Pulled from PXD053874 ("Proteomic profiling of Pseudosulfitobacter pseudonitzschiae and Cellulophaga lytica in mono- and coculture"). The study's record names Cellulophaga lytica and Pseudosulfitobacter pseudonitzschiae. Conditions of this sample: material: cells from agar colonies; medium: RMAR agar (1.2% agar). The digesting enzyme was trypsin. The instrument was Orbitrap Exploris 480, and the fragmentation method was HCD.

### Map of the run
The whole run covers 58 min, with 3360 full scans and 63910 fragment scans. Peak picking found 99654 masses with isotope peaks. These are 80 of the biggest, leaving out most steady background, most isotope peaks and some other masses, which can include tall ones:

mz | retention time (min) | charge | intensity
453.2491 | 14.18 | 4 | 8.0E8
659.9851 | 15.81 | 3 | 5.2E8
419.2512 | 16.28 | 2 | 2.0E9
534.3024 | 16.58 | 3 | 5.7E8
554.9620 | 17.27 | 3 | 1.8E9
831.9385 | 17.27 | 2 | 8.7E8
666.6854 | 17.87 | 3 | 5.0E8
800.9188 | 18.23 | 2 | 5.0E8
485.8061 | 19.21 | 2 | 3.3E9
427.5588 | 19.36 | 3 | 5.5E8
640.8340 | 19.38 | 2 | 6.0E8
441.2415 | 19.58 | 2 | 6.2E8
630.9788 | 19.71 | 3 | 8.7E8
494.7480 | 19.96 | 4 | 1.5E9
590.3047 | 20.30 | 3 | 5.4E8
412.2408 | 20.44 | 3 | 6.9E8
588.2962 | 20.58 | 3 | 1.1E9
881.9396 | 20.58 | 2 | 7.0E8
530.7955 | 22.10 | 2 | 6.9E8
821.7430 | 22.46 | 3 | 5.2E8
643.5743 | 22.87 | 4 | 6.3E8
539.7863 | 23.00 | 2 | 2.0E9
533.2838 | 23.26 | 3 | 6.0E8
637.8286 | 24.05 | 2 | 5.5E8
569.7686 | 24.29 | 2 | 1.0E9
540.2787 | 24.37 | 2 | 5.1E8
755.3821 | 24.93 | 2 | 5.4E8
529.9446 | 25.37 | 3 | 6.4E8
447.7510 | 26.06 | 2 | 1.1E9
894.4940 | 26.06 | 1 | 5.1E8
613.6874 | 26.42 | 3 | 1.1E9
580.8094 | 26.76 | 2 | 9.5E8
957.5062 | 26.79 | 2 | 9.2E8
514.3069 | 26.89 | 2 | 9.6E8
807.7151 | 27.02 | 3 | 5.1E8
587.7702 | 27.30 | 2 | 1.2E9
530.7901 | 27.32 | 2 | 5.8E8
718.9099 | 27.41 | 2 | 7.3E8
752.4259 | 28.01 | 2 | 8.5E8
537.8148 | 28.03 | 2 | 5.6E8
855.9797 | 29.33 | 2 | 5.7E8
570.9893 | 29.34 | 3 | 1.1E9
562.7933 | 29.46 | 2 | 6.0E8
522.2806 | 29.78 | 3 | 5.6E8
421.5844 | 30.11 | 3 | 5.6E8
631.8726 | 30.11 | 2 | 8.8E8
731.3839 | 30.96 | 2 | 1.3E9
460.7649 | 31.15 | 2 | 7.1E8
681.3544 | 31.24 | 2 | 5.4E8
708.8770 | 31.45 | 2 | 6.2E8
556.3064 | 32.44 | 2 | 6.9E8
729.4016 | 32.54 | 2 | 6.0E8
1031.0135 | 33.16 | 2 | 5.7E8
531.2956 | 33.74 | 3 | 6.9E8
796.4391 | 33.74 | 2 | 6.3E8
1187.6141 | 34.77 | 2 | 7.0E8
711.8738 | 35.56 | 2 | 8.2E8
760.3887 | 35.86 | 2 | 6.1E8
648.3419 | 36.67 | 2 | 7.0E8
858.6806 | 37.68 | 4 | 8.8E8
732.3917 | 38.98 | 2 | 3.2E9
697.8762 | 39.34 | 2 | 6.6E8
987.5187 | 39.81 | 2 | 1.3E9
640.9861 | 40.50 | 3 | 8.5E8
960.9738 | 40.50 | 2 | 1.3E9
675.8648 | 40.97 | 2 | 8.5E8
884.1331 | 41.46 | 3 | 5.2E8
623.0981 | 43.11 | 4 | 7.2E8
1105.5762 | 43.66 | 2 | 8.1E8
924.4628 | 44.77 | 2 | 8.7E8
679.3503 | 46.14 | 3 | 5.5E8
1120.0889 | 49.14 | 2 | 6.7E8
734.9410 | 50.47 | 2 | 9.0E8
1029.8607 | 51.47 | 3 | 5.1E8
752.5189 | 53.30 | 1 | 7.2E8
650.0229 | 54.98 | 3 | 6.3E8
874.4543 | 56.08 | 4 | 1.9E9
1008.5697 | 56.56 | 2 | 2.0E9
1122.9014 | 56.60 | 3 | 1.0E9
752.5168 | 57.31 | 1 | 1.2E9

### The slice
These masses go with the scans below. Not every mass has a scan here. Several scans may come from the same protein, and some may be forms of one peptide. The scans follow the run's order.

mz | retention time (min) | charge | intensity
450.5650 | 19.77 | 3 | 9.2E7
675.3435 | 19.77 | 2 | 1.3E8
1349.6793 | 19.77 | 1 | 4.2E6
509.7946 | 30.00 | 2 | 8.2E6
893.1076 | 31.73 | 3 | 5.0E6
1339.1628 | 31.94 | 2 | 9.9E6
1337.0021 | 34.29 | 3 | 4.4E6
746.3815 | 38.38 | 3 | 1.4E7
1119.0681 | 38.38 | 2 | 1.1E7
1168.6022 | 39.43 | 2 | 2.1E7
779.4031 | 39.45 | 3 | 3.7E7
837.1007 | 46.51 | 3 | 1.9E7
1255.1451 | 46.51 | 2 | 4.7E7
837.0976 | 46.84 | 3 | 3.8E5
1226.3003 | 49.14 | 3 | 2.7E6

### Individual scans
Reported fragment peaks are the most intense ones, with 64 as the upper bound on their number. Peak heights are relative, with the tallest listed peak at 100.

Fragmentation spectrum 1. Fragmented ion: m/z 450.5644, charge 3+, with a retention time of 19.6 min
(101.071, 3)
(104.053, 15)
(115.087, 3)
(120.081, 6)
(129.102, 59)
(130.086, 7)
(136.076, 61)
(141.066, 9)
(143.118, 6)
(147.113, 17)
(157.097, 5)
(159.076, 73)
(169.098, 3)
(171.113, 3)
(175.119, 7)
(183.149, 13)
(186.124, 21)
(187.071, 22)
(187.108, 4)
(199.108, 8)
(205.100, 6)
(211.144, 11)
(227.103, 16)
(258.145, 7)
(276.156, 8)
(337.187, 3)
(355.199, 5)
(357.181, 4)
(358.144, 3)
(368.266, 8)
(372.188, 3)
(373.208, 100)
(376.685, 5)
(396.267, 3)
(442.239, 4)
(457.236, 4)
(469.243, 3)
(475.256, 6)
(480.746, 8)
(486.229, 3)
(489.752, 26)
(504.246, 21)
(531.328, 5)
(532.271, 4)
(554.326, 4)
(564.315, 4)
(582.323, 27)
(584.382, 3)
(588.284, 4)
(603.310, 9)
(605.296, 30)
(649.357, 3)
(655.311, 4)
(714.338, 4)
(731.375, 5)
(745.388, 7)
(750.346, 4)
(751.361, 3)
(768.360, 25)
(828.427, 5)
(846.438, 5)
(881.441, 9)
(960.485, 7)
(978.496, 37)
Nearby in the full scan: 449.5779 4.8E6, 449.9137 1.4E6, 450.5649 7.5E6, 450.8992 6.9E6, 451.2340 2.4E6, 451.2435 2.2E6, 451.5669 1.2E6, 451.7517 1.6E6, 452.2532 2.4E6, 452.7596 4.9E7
Fragment assignments: 147.113: y1 +K, 276.156: y2 +E, 373.208: y3 +P, 187.108: y3(2+), 504.246: y4 +M, 605.296: y5 +T, 768.360: y6 +Y, 881.441: y7 +L, 978.496: y8 +P, 489.752: y8(2+), 187.071: b2 +DA, 372.188: b4 +GK, 469.243: b5 +P, 582.323: b6 +L, 745.388: b7 +Y, 846.438: b8 +T, 129.102: y1-H2O, 130.086: y1-NH3, 258.145: y2-H2O, 355.199: y3-H2O, 750.346: y6-H2O, 960.485: y8-H2O, 480.746: y8-H2O(2+), 564.315: b6-H2O, 828.427: b8-H2O, 159.076: a2, 554.326: a6, 183.149: internal-PL-CO, 186.124: internal-GK, 199.108: internal-PE-CO, 211.144: internal-PL, 227.103: internal-PE, 358.144: internal-MPE, 475.256: internal-PLYT, 104.053: immonium M, 136.076: immonium Y
Peptide call: DAGKPLYTMPEK
Certainty: confident, 99%
Protein: Polysulphide reductase NrfD (Celly_1858, F0RCI4)

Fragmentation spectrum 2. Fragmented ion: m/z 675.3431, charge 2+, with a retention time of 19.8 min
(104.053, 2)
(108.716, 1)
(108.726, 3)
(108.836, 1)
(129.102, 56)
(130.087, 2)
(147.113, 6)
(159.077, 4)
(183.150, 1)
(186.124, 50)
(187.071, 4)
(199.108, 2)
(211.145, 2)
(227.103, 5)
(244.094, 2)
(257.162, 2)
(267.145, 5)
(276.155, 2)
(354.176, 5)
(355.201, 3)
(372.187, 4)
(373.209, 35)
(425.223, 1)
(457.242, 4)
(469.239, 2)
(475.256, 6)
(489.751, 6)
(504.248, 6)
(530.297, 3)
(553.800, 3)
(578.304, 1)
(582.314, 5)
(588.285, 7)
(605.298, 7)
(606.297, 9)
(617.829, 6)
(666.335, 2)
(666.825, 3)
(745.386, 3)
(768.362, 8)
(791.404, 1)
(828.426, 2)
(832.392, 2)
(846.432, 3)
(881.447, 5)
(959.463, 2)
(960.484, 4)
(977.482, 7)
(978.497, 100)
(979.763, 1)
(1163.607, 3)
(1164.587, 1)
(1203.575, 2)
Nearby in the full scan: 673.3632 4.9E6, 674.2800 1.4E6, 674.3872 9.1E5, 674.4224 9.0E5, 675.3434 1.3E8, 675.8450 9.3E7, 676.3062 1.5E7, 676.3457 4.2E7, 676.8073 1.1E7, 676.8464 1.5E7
Same neutral mass as scan 1, at another charge and at about the same time. Recurring here: that scan's y2, y3, y4, y5, y6, y7, y8 and y8(2+).
Fragment assignments: 147.113: y1 +K, 276.155: y2 +E, 373.209: y3 +P, 504.248: y4 +M, 605.298: y5 +T, 768.362: y6 +Y, 881.447: y7 +L, 978.497: y8 +P, 489.751: y8(2+), 553.800: y9(2+) +K, 1163.607: y10 +G, 617.829: y11(2+) +A, 187.071: b2 +DA, 244.094: b3 +G, 372.187: b4 +K, 469.239: b5 +P, 745.386: b7 +LY, 846.432: b8 +T, 977.482: b9 +M, 1203.575: b11 +PE, 129.102: y1-H2O, 130.087: y1-NH3, 355.201: y3-H2O, 960.484: y8-H2O, 354.176: b4-H2O, 828.426: b8-H2O, 959.463: b9-H2O, 159.077: a2, 666.335: parent-H2O(2+), 666.825: parent-NH3(2+), 183.150: internal-PL-CO, 186.124: internal-GK, 199.108: internal-PE-CO, 211.145: internal-PL, 227.103: internal-PE, 257.162: internal-AGK, 475.256: internal-PLYT, 606.297: internal-PLYTM, 104.053: immonium M
Peptide call: DAGKPLYTMPEK
Certainty: confident, 99%
Protein: Polysulphide reductase NrfD (Celly_1858, F0RCI4)

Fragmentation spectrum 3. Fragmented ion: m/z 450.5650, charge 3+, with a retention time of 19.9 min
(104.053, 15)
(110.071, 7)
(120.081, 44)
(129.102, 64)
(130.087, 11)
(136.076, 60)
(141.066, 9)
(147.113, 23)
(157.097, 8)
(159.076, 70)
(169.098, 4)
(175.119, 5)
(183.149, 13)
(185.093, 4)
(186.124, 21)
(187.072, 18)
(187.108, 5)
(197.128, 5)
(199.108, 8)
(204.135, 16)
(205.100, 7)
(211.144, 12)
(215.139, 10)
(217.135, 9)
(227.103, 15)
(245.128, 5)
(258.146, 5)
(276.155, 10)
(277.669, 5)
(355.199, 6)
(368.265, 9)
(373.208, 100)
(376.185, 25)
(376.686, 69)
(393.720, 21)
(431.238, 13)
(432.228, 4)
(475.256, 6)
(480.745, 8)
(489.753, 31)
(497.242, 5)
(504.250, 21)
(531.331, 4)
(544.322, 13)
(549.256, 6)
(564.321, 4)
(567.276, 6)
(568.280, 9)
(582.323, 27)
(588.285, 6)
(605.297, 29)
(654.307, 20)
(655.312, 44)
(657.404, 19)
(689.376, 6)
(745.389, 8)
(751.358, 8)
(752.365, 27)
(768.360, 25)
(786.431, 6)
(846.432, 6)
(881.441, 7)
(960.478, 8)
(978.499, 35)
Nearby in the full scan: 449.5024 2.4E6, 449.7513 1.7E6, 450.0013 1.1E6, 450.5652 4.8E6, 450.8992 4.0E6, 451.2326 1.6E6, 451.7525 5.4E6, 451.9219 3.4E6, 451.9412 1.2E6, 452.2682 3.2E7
Same neutral mass as scan 2, in a different charge state and at about the same time. Shared peaks include that scan's y2, y3, y4, y5, y6, y7, y8 and y8(2+).
Fragment assignments: 147.113: y1 +K, 276.155: y2 +E, 373.208: y3 +P, 187.108: y3(2+), 504.250: y4 +M, 605.297: y5 +T, 768.360: y6 +Y, 881.441: y7 +L, 978.499: y8 +P, 489.753: y8(2+), 187.072: b2 +DA, 582.323: b6, 745.389: b7 +Y, 846.432: b8 +T, 129.102: y1-H2O, 130.087: y1-NH3, 258.146: y2-H2O, 355.199: y3-H2O, 960.478: y8-H2O, 480.745: y8-H2O(2+), 564.321: b6-H2O, 159.076: a2, 183.149: internal-PL-CO, 186.124: internal-GK, 199.108: internal-PE-CO, 211.144: internal-PL, 227.103: internal-PE, 475.256: internal-PLYT, 104.053: immonium M, 136.076: immonium Y
Peptide call: DAGKPLYTMPEK
Certainty: confident, 99%
Protein: Polysulphide reductase NrfD (Celly_1858, F0RCI4)

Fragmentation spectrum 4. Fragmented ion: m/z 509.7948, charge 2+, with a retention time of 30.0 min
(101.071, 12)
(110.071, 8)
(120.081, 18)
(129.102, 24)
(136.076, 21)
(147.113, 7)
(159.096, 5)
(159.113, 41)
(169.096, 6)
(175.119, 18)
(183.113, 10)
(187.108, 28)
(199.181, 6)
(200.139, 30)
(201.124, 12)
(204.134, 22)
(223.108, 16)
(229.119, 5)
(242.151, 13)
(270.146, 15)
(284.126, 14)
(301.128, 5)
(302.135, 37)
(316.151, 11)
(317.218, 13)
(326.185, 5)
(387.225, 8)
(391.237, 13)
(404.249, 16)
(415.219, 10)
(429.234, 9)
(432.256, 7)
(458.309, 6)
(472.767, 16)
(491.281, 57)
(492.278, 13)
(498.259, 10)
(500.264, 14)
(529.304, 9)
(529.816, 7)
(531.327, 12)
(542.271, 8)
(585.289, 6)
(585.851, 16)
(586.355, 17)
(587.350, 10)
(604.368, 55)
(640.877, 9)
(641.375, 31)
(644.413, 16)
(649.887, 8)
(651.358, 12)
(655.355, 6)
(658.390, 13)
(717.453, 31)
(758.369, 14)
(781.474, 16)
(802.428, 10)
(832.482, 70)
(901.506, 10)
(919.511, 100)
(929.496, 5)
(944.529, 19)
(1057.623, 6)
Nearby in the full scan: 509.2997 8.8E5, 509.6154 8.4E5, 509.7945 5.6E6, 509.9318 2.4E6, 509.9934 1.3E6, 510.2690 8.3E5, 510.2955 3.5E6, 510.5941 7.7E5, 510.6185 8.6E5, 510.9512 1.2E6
Fragment assignments: 147.113: y1 +K, 204.134: y2 +G, 317.218: y3 +I, 404.249: y4 +S, 491.281: y5 +S, 604.368: y6 +L, 717.453: y7 +L, 832.482: y8 +D, 919.511: y9 +S, 187.108: b2 +VS, 302.135: b3 +D, 415.219: b4 +L, 129.102: y1-H2O, 387.225: y4-NH3, 586.355: y6-H2O, 901.506: y9-H2O, 169.096: b2-H2O, 284.126: b3-H2O, 159.113: a2, 183.113: internal-LS-H2O, 201.124: internal-LS, 229.119: internal-DL, 316.151: internal-SDL, 429.234: internal-SDLL
Peptide call: VSDLLSSIGK
Certainty: confident, 99%
Protein: Polysulphide reductase NrfD (Celly_1858, F0RCI4)

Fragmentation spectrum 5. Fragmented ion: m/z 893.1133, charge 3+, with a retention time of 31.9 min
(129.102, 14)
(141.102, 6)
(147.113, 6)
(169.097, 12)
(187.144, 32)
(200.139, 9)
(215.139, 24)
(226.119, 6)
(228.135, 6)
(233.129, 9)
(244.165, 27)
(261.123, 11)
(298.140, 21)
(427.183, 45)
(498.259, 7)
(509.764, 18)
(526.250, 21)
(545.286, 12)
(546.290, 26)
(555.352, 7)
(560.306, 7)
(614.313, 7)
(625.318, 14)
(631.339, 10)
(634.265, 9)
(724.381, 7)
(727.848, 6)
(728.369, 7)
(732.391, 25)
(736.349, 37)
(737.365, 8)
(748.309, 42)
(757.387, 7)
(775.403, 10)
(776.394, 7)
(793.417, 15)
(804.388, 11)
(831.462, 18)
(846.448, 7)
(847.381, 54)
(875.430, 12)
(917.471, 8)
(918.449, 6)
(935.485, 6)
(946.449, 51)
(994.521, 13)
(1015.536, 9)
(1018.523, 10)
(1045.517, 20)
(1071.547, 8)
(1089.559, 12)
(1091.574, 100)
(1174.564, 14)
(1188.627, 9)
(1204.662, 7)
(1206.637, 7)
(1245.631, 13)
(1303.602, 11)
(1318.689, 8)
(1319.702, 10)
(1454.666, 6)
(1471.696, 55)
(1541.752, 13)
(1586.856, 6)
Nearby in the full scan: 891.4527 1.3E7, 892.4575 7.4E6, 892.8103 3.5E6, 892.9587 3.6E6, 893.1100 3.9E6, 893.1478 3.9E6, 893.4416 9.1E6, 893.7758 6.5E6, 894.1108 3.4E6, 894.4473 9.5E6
Fragment assignments: 147.113: y1 +K, 634.265: y5, 748.309: y6 +N, 847.381: y7 +V, 946.449: y8 +V, 1045.517: y9 +V, 1174.564: y10 +E, 1303.602: y11 +E, 1471.696: y13 +PA, 736.349: y13(2+), 215.139: b2 +TI, 793.417: b7, 935.485: b9 +AA, 1206.637: b12 +TAV, 129.102: y1-H2O, 1454.666: y13-NH3, 775.403: b7-H2O, 917.471: b9-H2O, 918.449: b9-NH3, 1018.523: b10-H2O, 1089.559: b11-H2O, 1188.627: b12-H2O, 187.144: a2, 141.102: internal-PA-CO, 169.097: internal-PA, 298.140: internal-PAE, 427.183: internal-PAEE, 526.250: internal-PAEEV, 625.318: internal-PAEEVV
Peptide call: TIYTNTVAATAVPAEEVVVNNDEEK
Certainty: confident, 99%
Protein: Polysulphide reductase NrfD (Celly_1858, F0RCI4)
Likely co-fragmented peptide: AKIELSSSAQTEINLPYVTATASGPK [z=3] - 200.139: b2, 244.165: y2, 555.352: b5, 560.306: y6, 631.339: y7, 732.391: y8, 831.462: y9, 994.521: y10, 1015.536: b10, 1091.574: y11, 1204.662: y12, 1245.631: b12

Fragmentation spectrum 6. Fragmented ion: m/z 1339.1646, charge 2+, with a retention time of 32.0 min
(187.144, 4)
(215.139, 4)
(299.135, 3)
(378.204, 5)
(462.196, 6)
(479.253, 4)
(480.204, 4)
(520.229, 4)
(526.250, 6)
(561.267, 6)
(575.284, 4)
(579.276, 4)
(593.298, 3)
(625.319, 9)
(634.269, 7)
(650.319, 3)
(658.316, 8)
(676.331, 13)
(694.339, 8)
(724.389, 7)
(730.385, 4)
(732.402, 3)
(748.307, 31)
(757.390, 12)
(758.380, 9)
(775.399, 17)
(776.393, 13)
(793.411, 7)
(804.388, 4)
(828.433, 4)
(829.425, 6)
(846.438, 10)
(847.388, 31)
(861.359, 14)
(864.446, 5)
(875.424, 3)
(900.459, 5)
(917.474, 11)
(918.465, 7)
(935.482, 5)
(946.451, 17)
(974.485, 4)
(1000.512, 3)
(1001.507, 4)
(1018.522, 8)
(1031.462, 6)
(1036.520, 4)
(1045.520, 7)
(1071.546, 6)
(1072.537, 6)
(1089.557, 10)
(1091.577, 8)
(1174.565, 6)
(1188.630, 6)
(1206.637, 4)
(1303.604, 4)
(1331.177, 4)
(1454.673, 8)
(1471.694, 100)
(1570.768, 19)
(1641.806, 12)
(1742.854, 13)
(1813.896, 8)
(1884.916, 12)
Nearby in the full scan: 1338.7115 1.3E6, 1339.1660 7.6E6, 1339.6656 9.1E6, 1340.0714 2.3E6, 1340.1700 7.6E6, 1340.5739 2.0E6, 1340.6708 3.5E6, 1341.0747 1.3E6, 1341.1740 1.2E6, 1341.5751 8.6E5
The same neutral mass as scan 5, at another charge and at about the same time. Shared peaks include that scan's y5, y6, y7, y8, y9, y10, y11 and y13.
Fragment assignments: 520.229: y4, 634.269: y5 +N, 748.307: y6 +N, 847.388: y7 +V, 946.451: y8 +V, 1045.520: y9 +V, 1174.565: y10 +E, 1303.604: y11 +E, 1471.694: y13 +PA, 1570.768: y14 +V, 1641.806: y15 +A, 1742.854: y16 +T, 1813.896: y17 +A, 1884.916: y18 +A, 215.139: b2 +TI, 378.204: b3 +Y, 479.253: b4 +T, 593.298: b5 +N, 694.339: b6 +T, 793.411: b7 +V, 864.446: b8 +A, 935.482: b9 +A, 1036.520: b10 +T, 1206.637: b12 +AV, 1454.673: y13-NH3, 575.284: b5-H2O, 676.331: b6-H2O, 775.399: b7-H2O, 776.393: b7-NH3, 846.438: b8-H2O, 917.474: b9-H2O, 918.465: b9-NH3, 1018.522: b10-H2O, 1089.557: b11-H2O, 1188.630: b12-H2O, 187.144: a2, 526.250: internal-PAEEV, 625.319: internal-PAEEVV
Peptide call: TIYTNTVAATAVPAEEVVVNNDEEK
Certainty: confident, 99%
Protein: Polysulphide reductase NrfD (Celly_1858, F0RCI4)

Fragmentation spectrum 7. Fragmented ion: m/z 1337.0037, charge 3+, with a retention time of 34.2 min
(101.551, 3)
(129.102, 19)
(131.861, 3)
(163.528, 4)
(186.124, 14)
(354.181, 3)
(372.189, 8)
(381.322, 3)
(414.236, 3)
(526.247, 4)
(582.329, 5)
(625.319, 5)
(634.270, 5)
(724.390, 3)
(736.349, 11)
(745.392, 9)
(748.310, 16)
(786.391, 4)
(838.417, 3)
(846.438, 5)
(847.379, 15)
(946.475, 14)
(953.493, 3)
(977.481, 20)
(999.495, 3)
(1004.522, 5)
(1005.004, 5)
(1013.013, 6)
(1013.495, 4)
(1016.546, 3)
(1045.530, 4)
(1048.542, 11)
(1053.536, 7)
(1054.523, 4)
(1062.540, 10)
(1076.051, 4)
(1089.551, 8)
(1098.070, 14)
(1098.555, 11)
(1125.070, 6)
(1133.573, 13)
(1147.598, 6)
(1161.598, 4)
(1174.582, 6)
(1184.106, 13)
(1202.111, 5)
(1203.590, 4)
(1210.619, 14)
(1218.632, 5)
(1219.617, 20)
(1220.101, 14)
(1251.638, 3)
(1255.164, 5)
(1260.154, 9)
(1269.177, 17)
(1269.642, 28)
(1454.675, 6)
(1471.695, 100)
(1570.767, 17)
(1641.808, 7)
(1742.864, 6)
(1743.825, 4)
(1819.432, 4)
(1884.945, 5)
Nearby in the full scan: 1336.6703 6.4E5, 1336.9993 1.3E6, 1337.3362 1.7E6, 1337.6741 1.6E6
Fragment assignments: 634.270: y5, 748.310: y6 +N, 847.379: y7 +V, 1045.530: y9 +VV, 1174.582: y10 +E, 1471.695: y13 +PAE, 736.349: y13(2+), 1570.767: y14 +V, 1641.808: y15 +A, 1742.864: y16 +T, 1884.945: y18 +AA, 372.189: b4, 582.329: b6 +PL, 745.392: b7 +Y, 846.438: b8 +T, 977.481: b9 +M, 1203.590: b11 +PE, 1013.013: b18(2+), 1062.540: b19(2+) +V, 1098.070: b20(2+) +A, 1133.573: b21(2+) +A, 1184.106: b22(2+) +T, 1219.617: b23(2+) +A, 129.102: y1-H2O, 1454.675: y13-NH3, 354.181: b4-H2O, 953.493: b17-H2O(2+), 1053.536: b19-H2O(2+), 1089.551: b20-NH3(2+), 1125.070: b21-NH3(2+), 1210.619: b23-H2O(2+), 1260.154: b24-H2O(2+), 186.124: internal-GK, 625.319: internal-PAEEVV
Peptide call: DAGKPLYTMPEKTIYTNTVAATAVPAEEVVVNNDEEK selected as M+1
Certainty: confident, 99%
Protein: Polysulphide reductase NrfD (Celly_1858, F0RCI4)

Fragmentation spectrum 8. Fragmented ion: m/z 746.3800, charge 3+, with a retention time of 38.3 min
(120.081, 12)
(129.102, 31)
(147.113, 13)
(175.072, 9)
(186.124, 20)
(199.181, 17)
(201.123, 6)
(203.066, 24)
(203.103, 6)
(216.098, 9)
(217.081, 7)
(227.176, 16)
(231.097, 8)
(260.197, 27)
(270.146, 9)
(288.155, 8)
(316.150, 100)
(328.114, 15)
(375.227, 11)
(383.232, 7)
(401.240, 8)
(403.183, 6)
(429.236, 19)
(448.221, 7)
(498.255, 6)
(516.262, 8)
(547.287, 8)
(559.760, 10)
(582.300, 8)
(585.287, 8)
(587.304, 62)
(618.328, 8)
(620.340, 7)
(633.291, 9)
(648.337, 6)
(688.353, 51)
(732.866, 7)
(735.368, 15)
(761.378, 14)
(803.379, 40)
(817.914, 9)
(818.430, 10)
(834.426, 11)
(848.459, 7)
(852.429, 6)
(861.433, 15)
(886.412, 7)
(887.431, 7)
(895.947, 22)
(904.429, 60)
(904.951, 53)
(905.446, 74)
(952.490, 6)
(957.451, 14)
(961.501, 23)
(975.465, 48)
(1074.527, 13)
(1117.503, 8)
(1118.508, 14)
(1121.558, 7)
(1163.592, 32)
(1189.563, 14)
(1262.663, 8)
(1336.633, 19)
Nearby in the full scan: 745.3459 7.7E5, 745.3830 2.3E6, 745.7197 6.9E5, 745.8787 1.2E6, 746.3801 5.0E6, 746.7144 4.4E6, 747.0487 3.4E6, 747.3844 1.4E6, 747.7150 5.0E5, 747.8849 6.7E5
Fragment assignments: 147.113: y1 +K, 260.197: y2 +L, 375.227: y3 +D, 587.304: y5 +PD, 688.353: y6 +T, 803.379: y7 +D, 904.429: y8 +T, 975.465: y9 +A, 1074.527: y10 +V, 1189.563: y11 +D, 1336.633: y12 +F, 732.866: y13(2+) +K, 761.378: y14(2+) +G, 817.914: y15(2+) +I, 861.433: y16(2+) +S, 904.951: y17(2+) +S, 961.501: y18(2+) +L, 203.066: b2 +SD, 316.150: b3 +L, 429.236: b4 +L, 516.262: b5 +S, 1163.592: b11, 582.300: b11(2+), 1262.663: b12 +V, 129.102: y1-H2O, 886.412: y8-H2O, 957.451: y9-H2O, 852.429: y16-H2O(2+), 895.947: y17-H2O(2+), 952.490: y18-H2O(2+), 498.255: b5-H2O, 585.287: b6-H2O, 175.072: a2, 288.155: a3, 401.240: a4, 186.124: internal-GK, 199.181: internal-LL-CO, 201.123: internal-LS, 217.081: internal-TD, 227.176: internal-LL, 328.114: internal-PDD, 448.221: internal-GKFD, 120.081: immonium F, 905.446: y17(2+) M+1
Peptide call: SDLLSSIGKFDVATDTPDDLK
Certainty: confident, 99%
Protein: Polysulphide reductase NrfD (Celly_1858, F0RCI4)

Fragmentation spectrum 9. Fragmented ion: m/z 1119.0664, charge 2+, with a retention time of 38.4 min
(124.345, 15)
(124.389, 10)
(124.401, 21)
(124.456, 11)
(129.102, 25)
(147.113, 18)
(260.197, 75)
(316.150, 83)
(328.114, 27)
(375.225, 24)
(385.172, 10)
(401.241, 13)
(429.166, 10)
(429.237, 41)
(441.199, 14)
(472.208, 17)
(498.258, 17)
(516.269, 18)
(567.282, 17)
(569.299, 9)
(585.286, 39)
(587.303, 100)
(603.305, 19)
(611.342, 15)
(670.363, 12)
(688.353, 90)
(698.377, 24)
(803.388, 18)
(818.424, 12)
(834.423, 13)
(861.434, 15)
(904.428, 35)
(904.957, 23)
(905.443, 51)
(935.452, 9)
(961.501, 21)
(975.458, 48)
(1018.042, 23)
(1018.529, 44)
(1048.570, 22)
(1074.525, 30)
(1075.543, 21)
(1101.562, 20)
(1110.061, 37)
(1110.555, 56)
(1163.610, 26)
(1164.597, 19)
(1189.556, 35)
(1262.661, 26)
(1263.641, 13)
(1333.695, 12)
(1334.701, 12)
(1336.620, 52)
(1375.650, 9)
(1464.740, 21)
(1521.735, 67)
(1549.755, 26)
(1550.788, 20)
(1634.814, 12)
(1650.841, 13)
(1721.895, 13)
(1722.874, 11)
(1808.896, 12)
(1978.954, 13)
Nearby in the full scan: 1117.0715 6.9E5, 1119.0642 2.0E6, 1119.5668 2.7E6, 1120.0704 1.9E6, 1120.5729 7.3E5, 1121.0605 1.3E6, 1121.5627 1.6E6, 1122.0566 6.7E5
Same neutral mass as scan 8, in a different charge state and at about the same time. Recurring here: that scan's y8, y9, y10, y11, y12, y16(2+), y17(2+) and y18(2+).
Fragment assignments: 147.113: y1 +K, 260.197: y2 +L, 375.225: y3 +D, 587.303: y5 +PD, 688.353: y6 +T, 803.388: y7 +D, 904.428: y8 +T, 975.458: y9 +A, 1074.525: y10 +V, 1189.556: y11 +D, 1336.620: y12 +F, 1464.740: y13 +K, 1521.735: y14 +G, 1634.814: y15 +I, 861.434: y16(2+) +S, 1808.896: y17 +S, 904.957: y17(2+), 961.501: y18(2+) +L, 1018.042: y19(2+) +L, 1075.543: y20(2+) +D, 316.150: b3 +SDL, 429.237: b4 +L, 516.269: b5 +S, 603.305: b6 +S, 1048.570: b10, 1163.610: b11 +D, 1262.661: b12 +V, 1333.695: b13 +A, 1549.755: b15 +TD, 1650.841: b16 +T, 129.102: y1-H2O, 569.299: y5-H2O, 498.258: b5-H2O, 585.286: b6-H2O, 698.377: b7-H2O, 401.241: a4, 1110.061: parent-H2O(2+), 1110.555: parent-NH3(2+), 328.114: internal-PDD, 441.199: internal-PDDL, 1334.701: b13 M+1
Peptide call: SDLLSSIGKFDVATDTPDDLK
Certainty: confident, 99%
Protein: Polysulphide reductase NrfD (Celly_1858, F0RCI4)

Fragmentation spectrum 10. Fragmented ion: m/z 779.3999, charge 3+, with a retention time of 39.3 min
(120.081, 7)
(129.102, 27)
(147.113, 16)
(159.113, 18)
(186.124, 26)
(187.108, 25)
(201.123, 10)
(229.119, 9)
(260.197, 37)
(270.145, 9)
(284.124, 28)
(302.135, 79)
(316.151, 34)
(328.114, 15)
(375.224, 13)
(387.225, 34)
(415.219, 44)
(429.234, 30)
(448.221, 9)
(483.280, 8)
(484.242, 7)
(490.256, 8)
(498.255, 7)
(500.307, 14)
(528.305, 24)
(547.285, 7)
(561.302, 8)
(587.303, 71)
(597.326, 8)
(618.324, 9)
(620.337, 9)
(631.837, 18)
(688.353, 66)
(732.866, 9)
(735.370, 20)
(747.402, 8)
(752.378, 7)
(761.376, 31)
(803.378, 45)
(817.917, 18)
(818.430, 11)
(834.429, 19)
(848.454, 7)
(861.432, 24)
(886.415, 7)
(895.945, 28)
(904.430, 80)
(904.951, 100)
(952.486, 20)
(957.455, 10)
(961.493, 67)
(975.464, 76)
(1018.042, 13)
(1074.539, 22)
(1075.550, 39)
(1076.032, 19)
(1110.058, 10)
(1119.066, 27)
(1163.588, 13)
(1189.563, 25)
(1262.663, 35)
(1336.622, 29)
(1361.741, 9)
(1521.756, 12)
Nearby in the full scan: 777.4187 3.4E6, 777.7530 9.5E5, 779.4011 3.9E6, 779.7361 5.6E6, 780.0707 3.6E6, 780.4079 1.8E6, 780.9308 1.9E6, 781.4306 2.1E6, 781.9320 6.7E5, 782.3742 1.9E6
Relative to scan 9, this peptide measures about 99.06 Da heavier. Shared peaks include scan 9's y11, y12, y14, y16(2+), y17(2+), y18(2+), y19(2+) and y20(2+). Shifted by that mass: scan 9's b3 to 415.219 (b4 here), b4 to 528.305 (b5 here), b11 to 1262.663 (b12 here), b12 to 1361.741 (b13 here).
Fragment assignments: 147.113: y1 +K, 260.197: y2 +L, 375.224: y3 +D, 490.256: y4 +D, 587.303: y5 +P, 688.353: y6 +T, 803.378: y7 +D, 904.430: y8 +T, 975.464: y9 +A, 1074.539: y10 +V, 1189.563: y11 +D, 1336.622: y12 +F, 732.866: y13(2+) +K, 1521.756: y14 +G, 761.376: y14(2+), 817.917: y15(2+) +I, 861.432: y16(2+) +S, 904.951: y17(2+) +S, 961.493: y18(2+) +L, 1018.042: y19(2+) +L, 1075.550: y20(2+) +D, 1119.066: y21(2+) +S, 187.108: b2 +VS, 302.135: b3 +D, 415.219: b4 +L, 528.305: b5 +L, 1262.663: b12, 631.837: b12(2+), 1361.741: b13 +V, 129.102: y1-H2O, 886.415: y8-H2O, 957.455: y9-H2O, 752.378: y14-H2O(2+), 895.945: y17-H2O(2+), 952.486: y18-H2O(2+), 1110.058: y21-H2O(2+), 284.124: b3-H2O, 597.326: b6-H2O, 159.113: a2, 387.225: a4, 500.307: a5, 186.124: internal-GK, 201.123: internal-LS, 229.119: internal-DL, 316.151: internal-SDL, 328.114: internal-PDD, 429.234: internal-SDLL, 448.221: internal-GKFD, 120.081: immonium F
Peptide call: VSDLLSSIGKFDVATDTPDDLK
Certainty: confident, 99%
Protein: Polysulphide reductase NrfD (Celly_1858, F0RCI4)

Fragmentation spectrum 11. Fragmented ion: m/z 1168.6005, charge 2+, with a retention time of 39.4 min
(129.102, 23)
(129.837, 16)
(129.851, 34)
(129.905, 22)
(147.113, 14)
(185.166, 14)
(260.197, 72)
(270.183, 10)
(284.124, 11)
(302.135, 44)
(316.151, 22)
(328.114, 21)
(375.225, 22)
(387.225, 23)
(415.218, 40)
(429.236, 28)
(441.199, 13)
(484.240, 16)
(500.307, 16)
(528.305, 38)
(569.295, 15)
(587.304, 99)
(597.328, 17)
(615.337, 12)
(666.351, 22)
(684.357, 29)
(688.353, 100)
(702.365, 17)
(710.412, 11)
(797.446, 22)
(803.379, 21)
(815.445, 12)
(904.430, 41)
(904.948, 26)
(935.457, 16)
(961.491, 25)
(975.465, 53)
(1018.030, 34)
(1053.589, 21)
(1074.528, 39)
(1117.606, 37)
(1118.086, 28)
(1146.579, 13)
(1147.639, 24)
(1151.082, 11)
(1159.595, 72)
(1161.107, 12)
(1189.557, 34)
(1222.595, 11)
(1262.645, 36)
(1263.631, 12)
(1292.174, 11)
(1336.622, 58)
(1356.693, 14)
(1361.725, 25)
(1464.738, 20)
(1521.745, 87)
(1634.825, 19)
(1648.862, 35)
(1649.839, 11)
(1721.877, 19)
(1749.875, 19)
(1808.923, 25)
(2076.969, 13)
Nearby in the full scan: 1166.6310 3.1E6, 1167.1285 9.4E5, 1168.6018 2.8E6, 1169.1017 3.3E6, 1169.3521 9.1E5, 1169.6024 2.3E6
Same neutral mass as scan 10, at another charge and at about the same time. The peaks in common include that scan's y9, y10, y11, y12, y14, y17(2+), y18(2+) and y19(2+).
Fragment assignments: 147.113: y1 +K, 260.197: y2 +L, 375.225: y3 +D, 587.304: y5 +PD, 688.353: y6 +T, 803.379: y7 +D, 904.430: y8 +T, 975.465: y9 +A, 1074.528: y10 +V, 1189.557: y11 +D, 1336.622: y12 +F, 1464.738: y13 +K, 1521.745: y14 +G, 1634.825: y15 +I, 1721.877: y16 +S, 1808.923: y17 +S, 904.948: y17(2+), 961.491: y18(2+) +L, 1018.030: y19(2+) +L, 302.135: b3 +VSD, 415.218: b4 +L, 528.305: b5 +L, 615.337: b6 +S, 702.365: b7 +S, 815.445: b8 +I, 1147.639: b11 +GKF, 1262.645: b12 +D, 1361.725: b13 +V, 1648.862: b16 +ATD, 1749.875: b17 +T, 2076.969: b20 +PDD, 129.102: y1-H2O, 569.295: y5-H2O, 284.124: b3-H2O, 597.328: b6-H2O, 684.357: b7-H2O, 797.446: b8-H2O, 387.225: a4, 500.307: a5, 1159.595: parent-H2O(2+), 316.151: internal-SDL, 328.114: internal-PDD, 429.236: internal-SDLL, 441.199: internal-PDDL
Peptide call: VSDLLSSIGKFDVATDTPDDLK
Certainty: confident, 99%
Protein: Polysulphide reductase NrfD (Celly_1858, F0RCI4)

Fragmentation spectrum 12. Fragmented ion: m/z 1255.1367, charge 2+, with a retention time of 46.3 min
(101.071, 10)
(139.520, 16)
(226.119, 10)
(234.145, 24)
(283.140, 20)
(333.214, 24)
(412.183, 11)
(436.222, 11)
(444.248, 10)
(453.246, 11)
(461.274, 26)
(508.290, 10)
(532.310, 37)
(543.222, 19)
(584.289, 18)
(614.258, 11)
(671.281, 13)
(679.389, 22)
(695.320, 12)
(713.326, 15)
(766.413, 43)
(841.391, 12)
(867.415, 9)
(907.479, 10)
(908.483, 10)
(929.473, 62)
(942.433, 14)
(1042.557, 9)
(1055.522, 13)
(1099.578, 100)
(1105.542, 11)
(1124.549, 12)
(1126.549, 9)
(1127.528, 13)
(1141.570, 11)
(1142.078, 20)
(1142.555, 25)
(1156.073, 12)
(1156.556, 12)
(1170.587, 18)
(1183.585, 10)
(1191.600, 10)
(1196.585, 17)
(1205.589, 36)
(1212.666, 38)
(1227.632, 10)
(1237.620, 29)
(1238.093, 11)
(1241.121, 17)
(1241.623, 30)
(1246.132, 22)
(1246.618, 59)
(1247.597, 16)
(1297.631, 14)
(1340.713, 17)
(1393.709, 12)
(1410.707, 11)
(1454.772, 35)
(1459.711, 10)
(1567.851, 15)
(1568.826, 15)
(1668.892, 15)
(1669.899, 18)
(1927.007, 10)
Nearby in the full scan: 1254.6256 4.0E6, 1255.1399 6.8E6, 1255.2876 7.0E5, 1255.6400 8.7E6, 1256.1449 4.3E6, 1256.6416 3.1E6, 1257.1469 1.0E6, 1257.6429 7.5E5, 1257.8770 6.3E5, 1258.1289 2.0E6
Fragment assignments: 234.145: y2 +SK, 333.214: y3 +V, 461.274: y4 +Q, 532.310: y5 +A, 679.389: y6 +F, 766.413: y7 +S, 929.473: y8 +Y, 1042.557: y9 +I, 1099.578: y10 +G, 1212.666: y11 +I, 1340.713: y12 +Q, 1454.772: y13 +N, 1567.851: y14 +L, 1668.892: y15 +T, 1141.570: y20(2+), 453.246: b5, 584.289: b6 +M, 713.326: b7 +E, 841.391: b8 +Q, 942.433: b9 +T, 1055.522: b10 +L, 1297.631: b12 +NQ, 1410.707: b13 +I, 444.248: y4-NH3, 436.222: b5-NH3, 695.320: b7-H2O, 1246.132: parent-H2O(2+), 1246.618: parent-NH3(2+), 226.119: internal-PQ, 283.140: internal-GPQ, 614.258: internal-PQMEQ, 101.071: immonium Q, 1142.078: y20(2+) M+1, 1669.899: y15 M+1
Peptide call: GIGPQMEQTLNQIGIYSFAQVSK
Certainty: probable, 90%
Protein: Polysulphide reductase NrfD (Celly_1858, F0RCI4)

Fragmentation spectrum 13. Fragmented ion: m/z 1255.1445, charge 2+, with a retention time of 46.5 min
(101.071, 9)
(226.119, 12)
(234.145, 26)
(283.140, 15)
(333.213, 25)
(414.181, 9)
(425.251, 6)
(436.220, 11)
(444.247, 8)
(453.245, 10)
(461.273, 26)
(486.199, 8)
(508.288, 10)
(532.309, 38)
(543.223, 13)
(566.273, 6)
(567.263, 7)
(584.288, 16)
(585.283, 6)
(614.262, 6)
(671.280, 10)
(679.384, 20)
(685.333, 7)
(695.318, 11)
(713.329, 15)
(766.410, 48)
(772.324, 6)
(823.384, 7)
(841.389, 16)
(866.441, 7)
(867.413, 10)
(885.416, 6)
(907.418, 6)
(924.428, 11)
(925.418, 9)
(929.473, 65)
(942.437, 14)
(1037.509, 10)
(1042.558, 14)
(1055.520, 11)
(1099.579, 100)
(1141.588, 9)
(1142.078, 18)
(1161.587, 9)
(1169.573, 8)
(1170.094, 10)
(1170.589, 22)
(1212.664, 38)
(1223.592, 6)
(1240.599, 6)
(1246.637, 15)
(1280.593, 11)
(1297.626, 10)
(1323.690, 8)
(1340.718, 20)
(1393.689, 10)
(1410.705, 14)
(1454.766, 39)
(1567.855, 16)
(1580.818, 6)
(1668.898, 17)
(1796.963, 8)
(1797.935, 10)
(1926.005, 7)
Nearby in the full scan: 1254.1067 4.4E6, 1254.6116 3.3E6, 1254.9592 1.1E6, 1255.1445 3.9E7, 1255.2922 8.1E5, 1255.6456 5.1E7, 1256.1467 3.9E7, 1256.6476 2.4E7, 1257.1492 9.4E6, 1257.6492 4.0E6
Same precursor as scan 12 and at about the same time. Recurring here: that scan's y9, y10, y11, y12, y13, y14, y15 and y20(2+).
Fragment assignments: 234.145: y2 +SK, 333.213: y3 +V, 461.273: y4 +Q, 532.309: y5 +A, 679.384: y6 +F, 766.410: y7 +S, 929.473: y8 +Y, 1042.558: y9 +I, 1099.579: y10 +G, 1212.664: y11 +I, 1340.718: y12 +Q, 1454.766: y13 +N, 1567.855: y14 +L, 1668.898: y15 +T, 1796.963: y16 +Q, 1926.005: y17 +E, 1141.588: y20(2+) +PQM, 1170.094: y21(2+) +G, 453.245: b5, 584.288: b6 +M, 713.329: b7 +E, 841.389: b8 +Q, 942.437: b9 +T, 1055.520: b10 +L, 1169.573: b11 +N, 1297.626: b12 +Q, 1410.705: b13 +I, 1580.818: b15 +GI, 444.247: y4-NH3, 1323.690: y12-NH3, 1161.587: y21-NH3(2+), 436.220: b5-NH3, 566.273: b6-H2O, 567.263: b6-NH3, 695.318: b7-H2O, 823.384: b8-H2O, 924.428: b9-H2O, 925.418: b9-NH3, 1037.509: b10-H2O, 1280.593: b12-NH3, 1393.689: b13-NH3, 425.251: a5, 685.333: a7, 1246.637: parent-NH3(2+), 226.119: internal-PQ, 283.140: internal-GPQ, 414.181: internal-GPQM, 614.262: internal-PQMEQ, 101.071: immonium Q, 1170.589: y21(2+) M+1
Peptide call: GIGPQMEQTLNQIGIYSFAQVSK
Certainty: confident, 99%
Protein: Polysulphide reductase NrfD (Celly_1858, F0RCI4)

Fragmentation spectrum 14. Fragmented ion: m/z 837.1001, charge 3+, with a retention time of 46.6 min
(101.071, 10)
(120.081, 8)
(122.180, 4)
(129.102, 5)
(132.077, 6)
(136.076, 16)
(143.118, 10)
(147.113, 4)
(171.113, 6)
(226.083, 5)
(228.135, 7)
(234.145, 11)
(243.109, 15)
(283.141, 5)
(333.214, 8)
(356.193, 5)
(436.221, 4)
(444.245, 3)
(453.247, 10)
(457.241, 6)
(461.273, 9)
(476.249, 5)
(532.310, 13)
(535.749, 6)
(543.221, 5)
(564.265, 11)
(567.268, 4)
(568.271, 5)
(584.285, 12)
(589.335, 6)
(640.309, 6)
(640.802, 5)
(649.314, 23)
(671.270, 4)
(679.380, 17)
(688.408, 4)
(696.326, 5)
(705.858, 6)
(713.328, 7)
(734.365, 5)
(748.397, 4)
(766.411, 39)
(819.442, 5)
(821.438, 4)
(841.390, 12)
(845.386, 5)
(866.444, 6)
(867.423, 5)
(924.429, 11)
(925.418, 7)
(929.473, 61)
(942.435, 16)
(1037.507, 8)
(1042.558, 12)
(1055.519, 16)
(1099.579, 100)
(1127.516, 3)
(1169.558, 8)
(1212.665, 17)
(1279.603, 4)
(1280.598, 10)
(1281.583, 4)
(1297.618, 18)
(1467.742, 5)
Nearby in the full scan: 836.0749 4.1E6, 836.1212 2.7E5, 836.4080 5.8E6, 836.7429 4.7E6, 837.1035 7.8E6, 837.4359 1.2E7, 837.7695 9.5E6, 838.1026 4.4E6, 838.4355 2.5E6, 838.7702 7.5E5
Same neutral mass as scan 13, in a different charge state and at about the same time. Shared peaks include scan 13's y4, y5, y6, y7, y8, y9, y10 and y11.
Fragment assignments: 147.113: y1 +K, 234.145: y2 +S, 333.214: y3 +V, 461.273: y4 +Q, 532.310: y5 +A, 679.380: y6 +F, 766.411: y7 +S, 929.473: y8 +Y, 1042.558: y9 +I, 1099.579: y10 +G, 1212.665: y11 +I, 171.113: b2 +GI, 228.135: b3 +G, 453.247: b5 +PQ, 584.285: b6 +M, 713.328: b7 +E, 841.390: b8 +Q, 942.435: b9 +T, 1055.519: b10 +L, 1169.558: b11 +N, 1297.618: b12 +Q, 129.102: y1-H2O, 444.245: y4-NH3, 748.397: y7-H2O, 436.221: b5-NH3, 924.429: b9-H2O, 925.418: b9-NH3, 1037.507: b10-H2O, 1279.603: b12-H2O, 1280.598: b12-NH3, 143.118: a2, 243.109: internal-NQ, 283.141: internal-GPQ, 356.193: internal-LNQ, 457.241: internal-QTLN, 101.071: immonium Q, 120.081: immonium F, 136.076: immonium Y
Peptide call: GIGPQMEQTLNQIGIYSFAQVSK
Certainty: confident, 99%
Protein: Polysulphide reductase NrfD (Celly_1858, F0RCI4)

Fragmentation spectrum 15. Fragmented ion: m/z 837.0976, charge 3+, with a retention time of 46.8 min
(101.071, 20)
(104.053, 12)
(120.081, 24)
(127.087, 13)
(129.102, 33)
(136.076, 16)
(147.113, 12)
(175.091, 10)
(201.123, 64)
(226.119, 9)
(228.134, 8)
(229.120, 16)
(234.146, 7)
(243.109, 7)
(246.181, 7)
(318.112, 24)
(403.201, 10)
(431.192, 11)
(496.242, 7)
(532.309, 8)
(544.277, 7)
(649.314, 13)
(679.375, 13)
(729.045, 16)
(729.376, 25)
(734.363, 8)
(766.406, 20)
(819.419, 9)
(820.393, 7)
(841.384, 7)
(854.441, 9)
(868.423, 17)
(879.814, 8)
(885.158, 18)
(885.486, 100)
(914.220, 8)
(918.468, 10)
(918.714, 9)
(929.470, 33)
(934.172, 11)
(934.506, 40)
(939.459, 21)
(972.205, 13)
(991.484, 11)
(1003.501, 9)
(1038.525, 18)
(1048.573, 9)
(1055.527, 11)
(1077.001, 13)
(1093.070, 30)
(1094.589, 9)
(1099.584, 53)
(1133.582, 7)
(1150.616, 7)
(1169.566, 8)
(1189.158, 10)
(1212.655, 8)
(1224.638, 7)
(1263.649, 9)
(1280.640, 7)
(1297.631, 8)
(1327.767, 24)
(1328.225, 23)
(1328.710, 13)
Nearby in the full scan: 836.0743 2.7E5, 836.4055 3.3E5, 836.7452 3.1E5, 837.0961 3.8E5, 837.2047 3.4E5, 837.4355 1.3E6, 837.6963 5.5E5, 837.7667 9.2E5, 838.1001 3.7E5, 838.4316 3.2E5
Same neutral mass as scan 13, in a different charge state and at about the same time. The peaks in common include that scan's b12, y2, y5, y6, y7, y8, y10 and y11.
Fragment assignments: 147.113: y1 +K, 234.146: y2 +S, 532.309: y5 +AQV, 679.375: y6 +F, 766.406: y7 +S, 929.470: y8 +Y, 1099.584: y10 +GI, 1212.655: y11 +I, 1093.070: y19(2+), 228.134: b3 +GIG, 841.384: b8, 1055.527: b10 +TL, 1169.566: b11 +N, 1297.631: b12 +Q, 129.102: y1-H2O, 101.071: immonium Q, 104.053: immonium M, 120.081: immonium F, 136.076: immonium Y
Peptide call: GIGPQMEQTLNQIGIYSFAQVSK
Certainty: confident, 99%
Protein: Polysulphide reductase NrfD (Celly_1858, F0RCI4)

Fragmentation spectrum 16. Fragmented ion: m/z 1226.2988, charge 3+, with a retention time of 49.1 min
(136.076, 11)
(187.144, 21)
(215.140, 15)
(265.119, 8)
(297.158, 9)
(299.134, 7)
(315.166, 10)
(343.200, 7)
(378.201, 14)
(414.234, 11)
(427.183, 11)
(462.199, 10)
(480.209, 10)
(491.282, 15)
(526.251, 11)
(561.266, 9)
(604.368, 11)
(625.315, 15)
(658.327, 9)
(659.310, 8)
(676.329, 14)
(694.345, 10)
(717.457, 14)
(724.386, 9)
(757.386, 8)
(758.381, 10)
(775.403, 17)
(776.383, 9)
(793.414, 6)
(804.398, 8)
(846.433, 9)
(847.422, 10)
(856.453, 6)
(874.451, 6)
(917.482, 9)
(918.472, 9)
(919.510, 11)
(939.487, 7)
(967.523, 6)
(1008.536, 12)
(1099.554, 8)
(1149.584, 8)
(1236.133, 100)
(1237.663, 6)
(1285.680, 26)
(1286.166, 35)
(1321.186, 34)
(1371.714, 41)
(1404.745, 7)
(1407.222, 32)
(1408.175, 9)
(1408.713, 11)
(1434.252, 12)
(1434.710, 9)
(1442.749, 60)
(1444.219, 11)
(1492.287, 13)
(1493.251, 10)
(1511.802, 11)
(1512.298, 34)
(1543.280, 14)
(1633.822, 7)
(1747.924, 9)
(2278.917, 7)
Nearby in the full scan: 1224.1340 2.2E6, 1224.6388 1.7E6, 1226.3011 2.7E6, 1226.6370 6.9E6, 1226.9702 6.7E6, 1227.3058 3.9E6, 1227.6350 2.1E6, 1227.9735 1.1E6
Relative to scan 5, this peptide measures about 999.56 Da heavier. The peaks in common include scan 5's b2 and b7. Shifted by that mass, divided by the ion's charge: that scan's y5 to 1633.822 (y15 here), y13(2+) to 1236.133 (y23(2+) here).
Fragment assignments: 491.282: y5, 604.368: y6 +L, 717.457: y7 +L, 919.510: y9 +SD, 1404.745: y13, 1633.822: y15 +ND, 874.451: y16(2+) +N, 1236.133: y23(2+), 1285.680: y24(2+) +V, 1321.186: y25(2+) +A, 1371.714: y26(2+) +T, 1407.222: y27(2+) +A, 1442.749: y28(2+) +A, 1492.287: y29(2+) +V, 215.140: b2 +TI, 378.201: b3 +Y, 694.345: b6 +TNT, 793.414: b7 +V, 1434.252: y28-NH3(2+), 676.329: b6-H2O, 775.403: b7-H2O, 776.383: b7-NH3, 846.433: b8-H2O, 847.422: b8-NH3, 917.482: b9-H2O, 918.472: b9-NH3, 187.144: a2, 265.119: internal-YT, 297.158: internal-NTV-H2O, 315.166: internal-NTV, 343.200: internal-TVAA, 427.183: internal-PAEE, 480.209: internal-YTNT, 526.251: internal-PAEEV, 136.076: immonium Y
Peptide call: TIYTNTVAATAVPAEEVVVNNDEEKVSDLLSSIGK
Certainty: probable, 90%
Protein: Polysulphide reductase NrfD (Celly_1858, F0RCI4)

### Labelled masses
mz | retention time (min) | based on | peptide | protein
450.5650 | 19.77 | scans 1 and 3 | DAGKPLYTMPEK | Polysulphide reductase NrfD (F0RCI4)
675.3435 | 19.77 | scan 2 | DAGKPLYTMPEK | Polysulphide reductase NrfD (F0RCI4)
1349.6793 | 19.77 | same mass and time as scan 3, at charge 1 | DAGKPLYTMPEK | Polysulphide reductase NrfD (F0RCI4)
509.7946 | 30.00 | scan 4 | VSDLLSSIGK | Polysulphide reductase NrfD (F0RCI4)
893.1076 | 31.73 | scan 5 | TIYTNTVAATAVPAEEVVVNNDEEK | Polysulphide reductase NrfD (F0RCI4)
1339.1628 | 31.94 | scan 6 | TIYTNTVAATAVPAEEVVVNNDEEK | Polysulphide reductase NrfD (F0RCI4)
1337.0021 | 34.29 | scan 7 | DAGKPLYTMPEKTIYTNTVAATAVPAEEVVVNNDEEK selected as M+1 | Polysulphide reductase NrfD (F0RCI4)
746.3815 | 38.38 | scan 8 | SDLLSSIGKFDVATDTPDDLK | Polysulphide reductase NrfD (F0RCI4)
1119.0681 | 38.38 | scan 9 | SDLLSSIGKFDVATDTPDDLK | Polysulphide reductase NrfD (F0RCI4)
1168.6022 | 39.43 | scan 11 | VSDLLSSIGKFDVATDTPDDLK | Polysulphide reductase NrfD (F0RCI4)
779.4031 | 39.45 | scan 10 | VSDLLSSIGKFDVATDTPDDLK | Polysulphide reductase NrfD (F0RCI4)
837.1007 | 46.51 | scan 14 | GIGPQMEQTLNQIGIYSFAQVSK | Polysulphide reductase NrfD (F0RCI4)
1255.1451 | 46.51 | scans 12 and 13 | GIGPQMEQTLNQIGIYSFAQVSK | Polysulphide reductase NrfD (F0RCI4)
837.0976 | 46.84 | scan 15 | GIGPQMEQTLNQIGIYSFAQVSK | Polysulphide reductase NrfD (F0RCI4)
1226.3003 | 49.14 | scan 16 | TIYTNTVAATAVPAEEVVVNNDEEKVSDLLSSIGK | Polysulphide reductase NrfD (F0RCI4)

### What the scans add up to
- Scans 1, 2, 3, 4, 5, 6, 7, 8, 9, 10, 11, 12, 13, 14, 15 and 16: 8 peptides of Polysulphide reductase NrfD (Celly_1858, F0RCI4). These scans cover residues 459-517 and 521-543 of its 579 residues.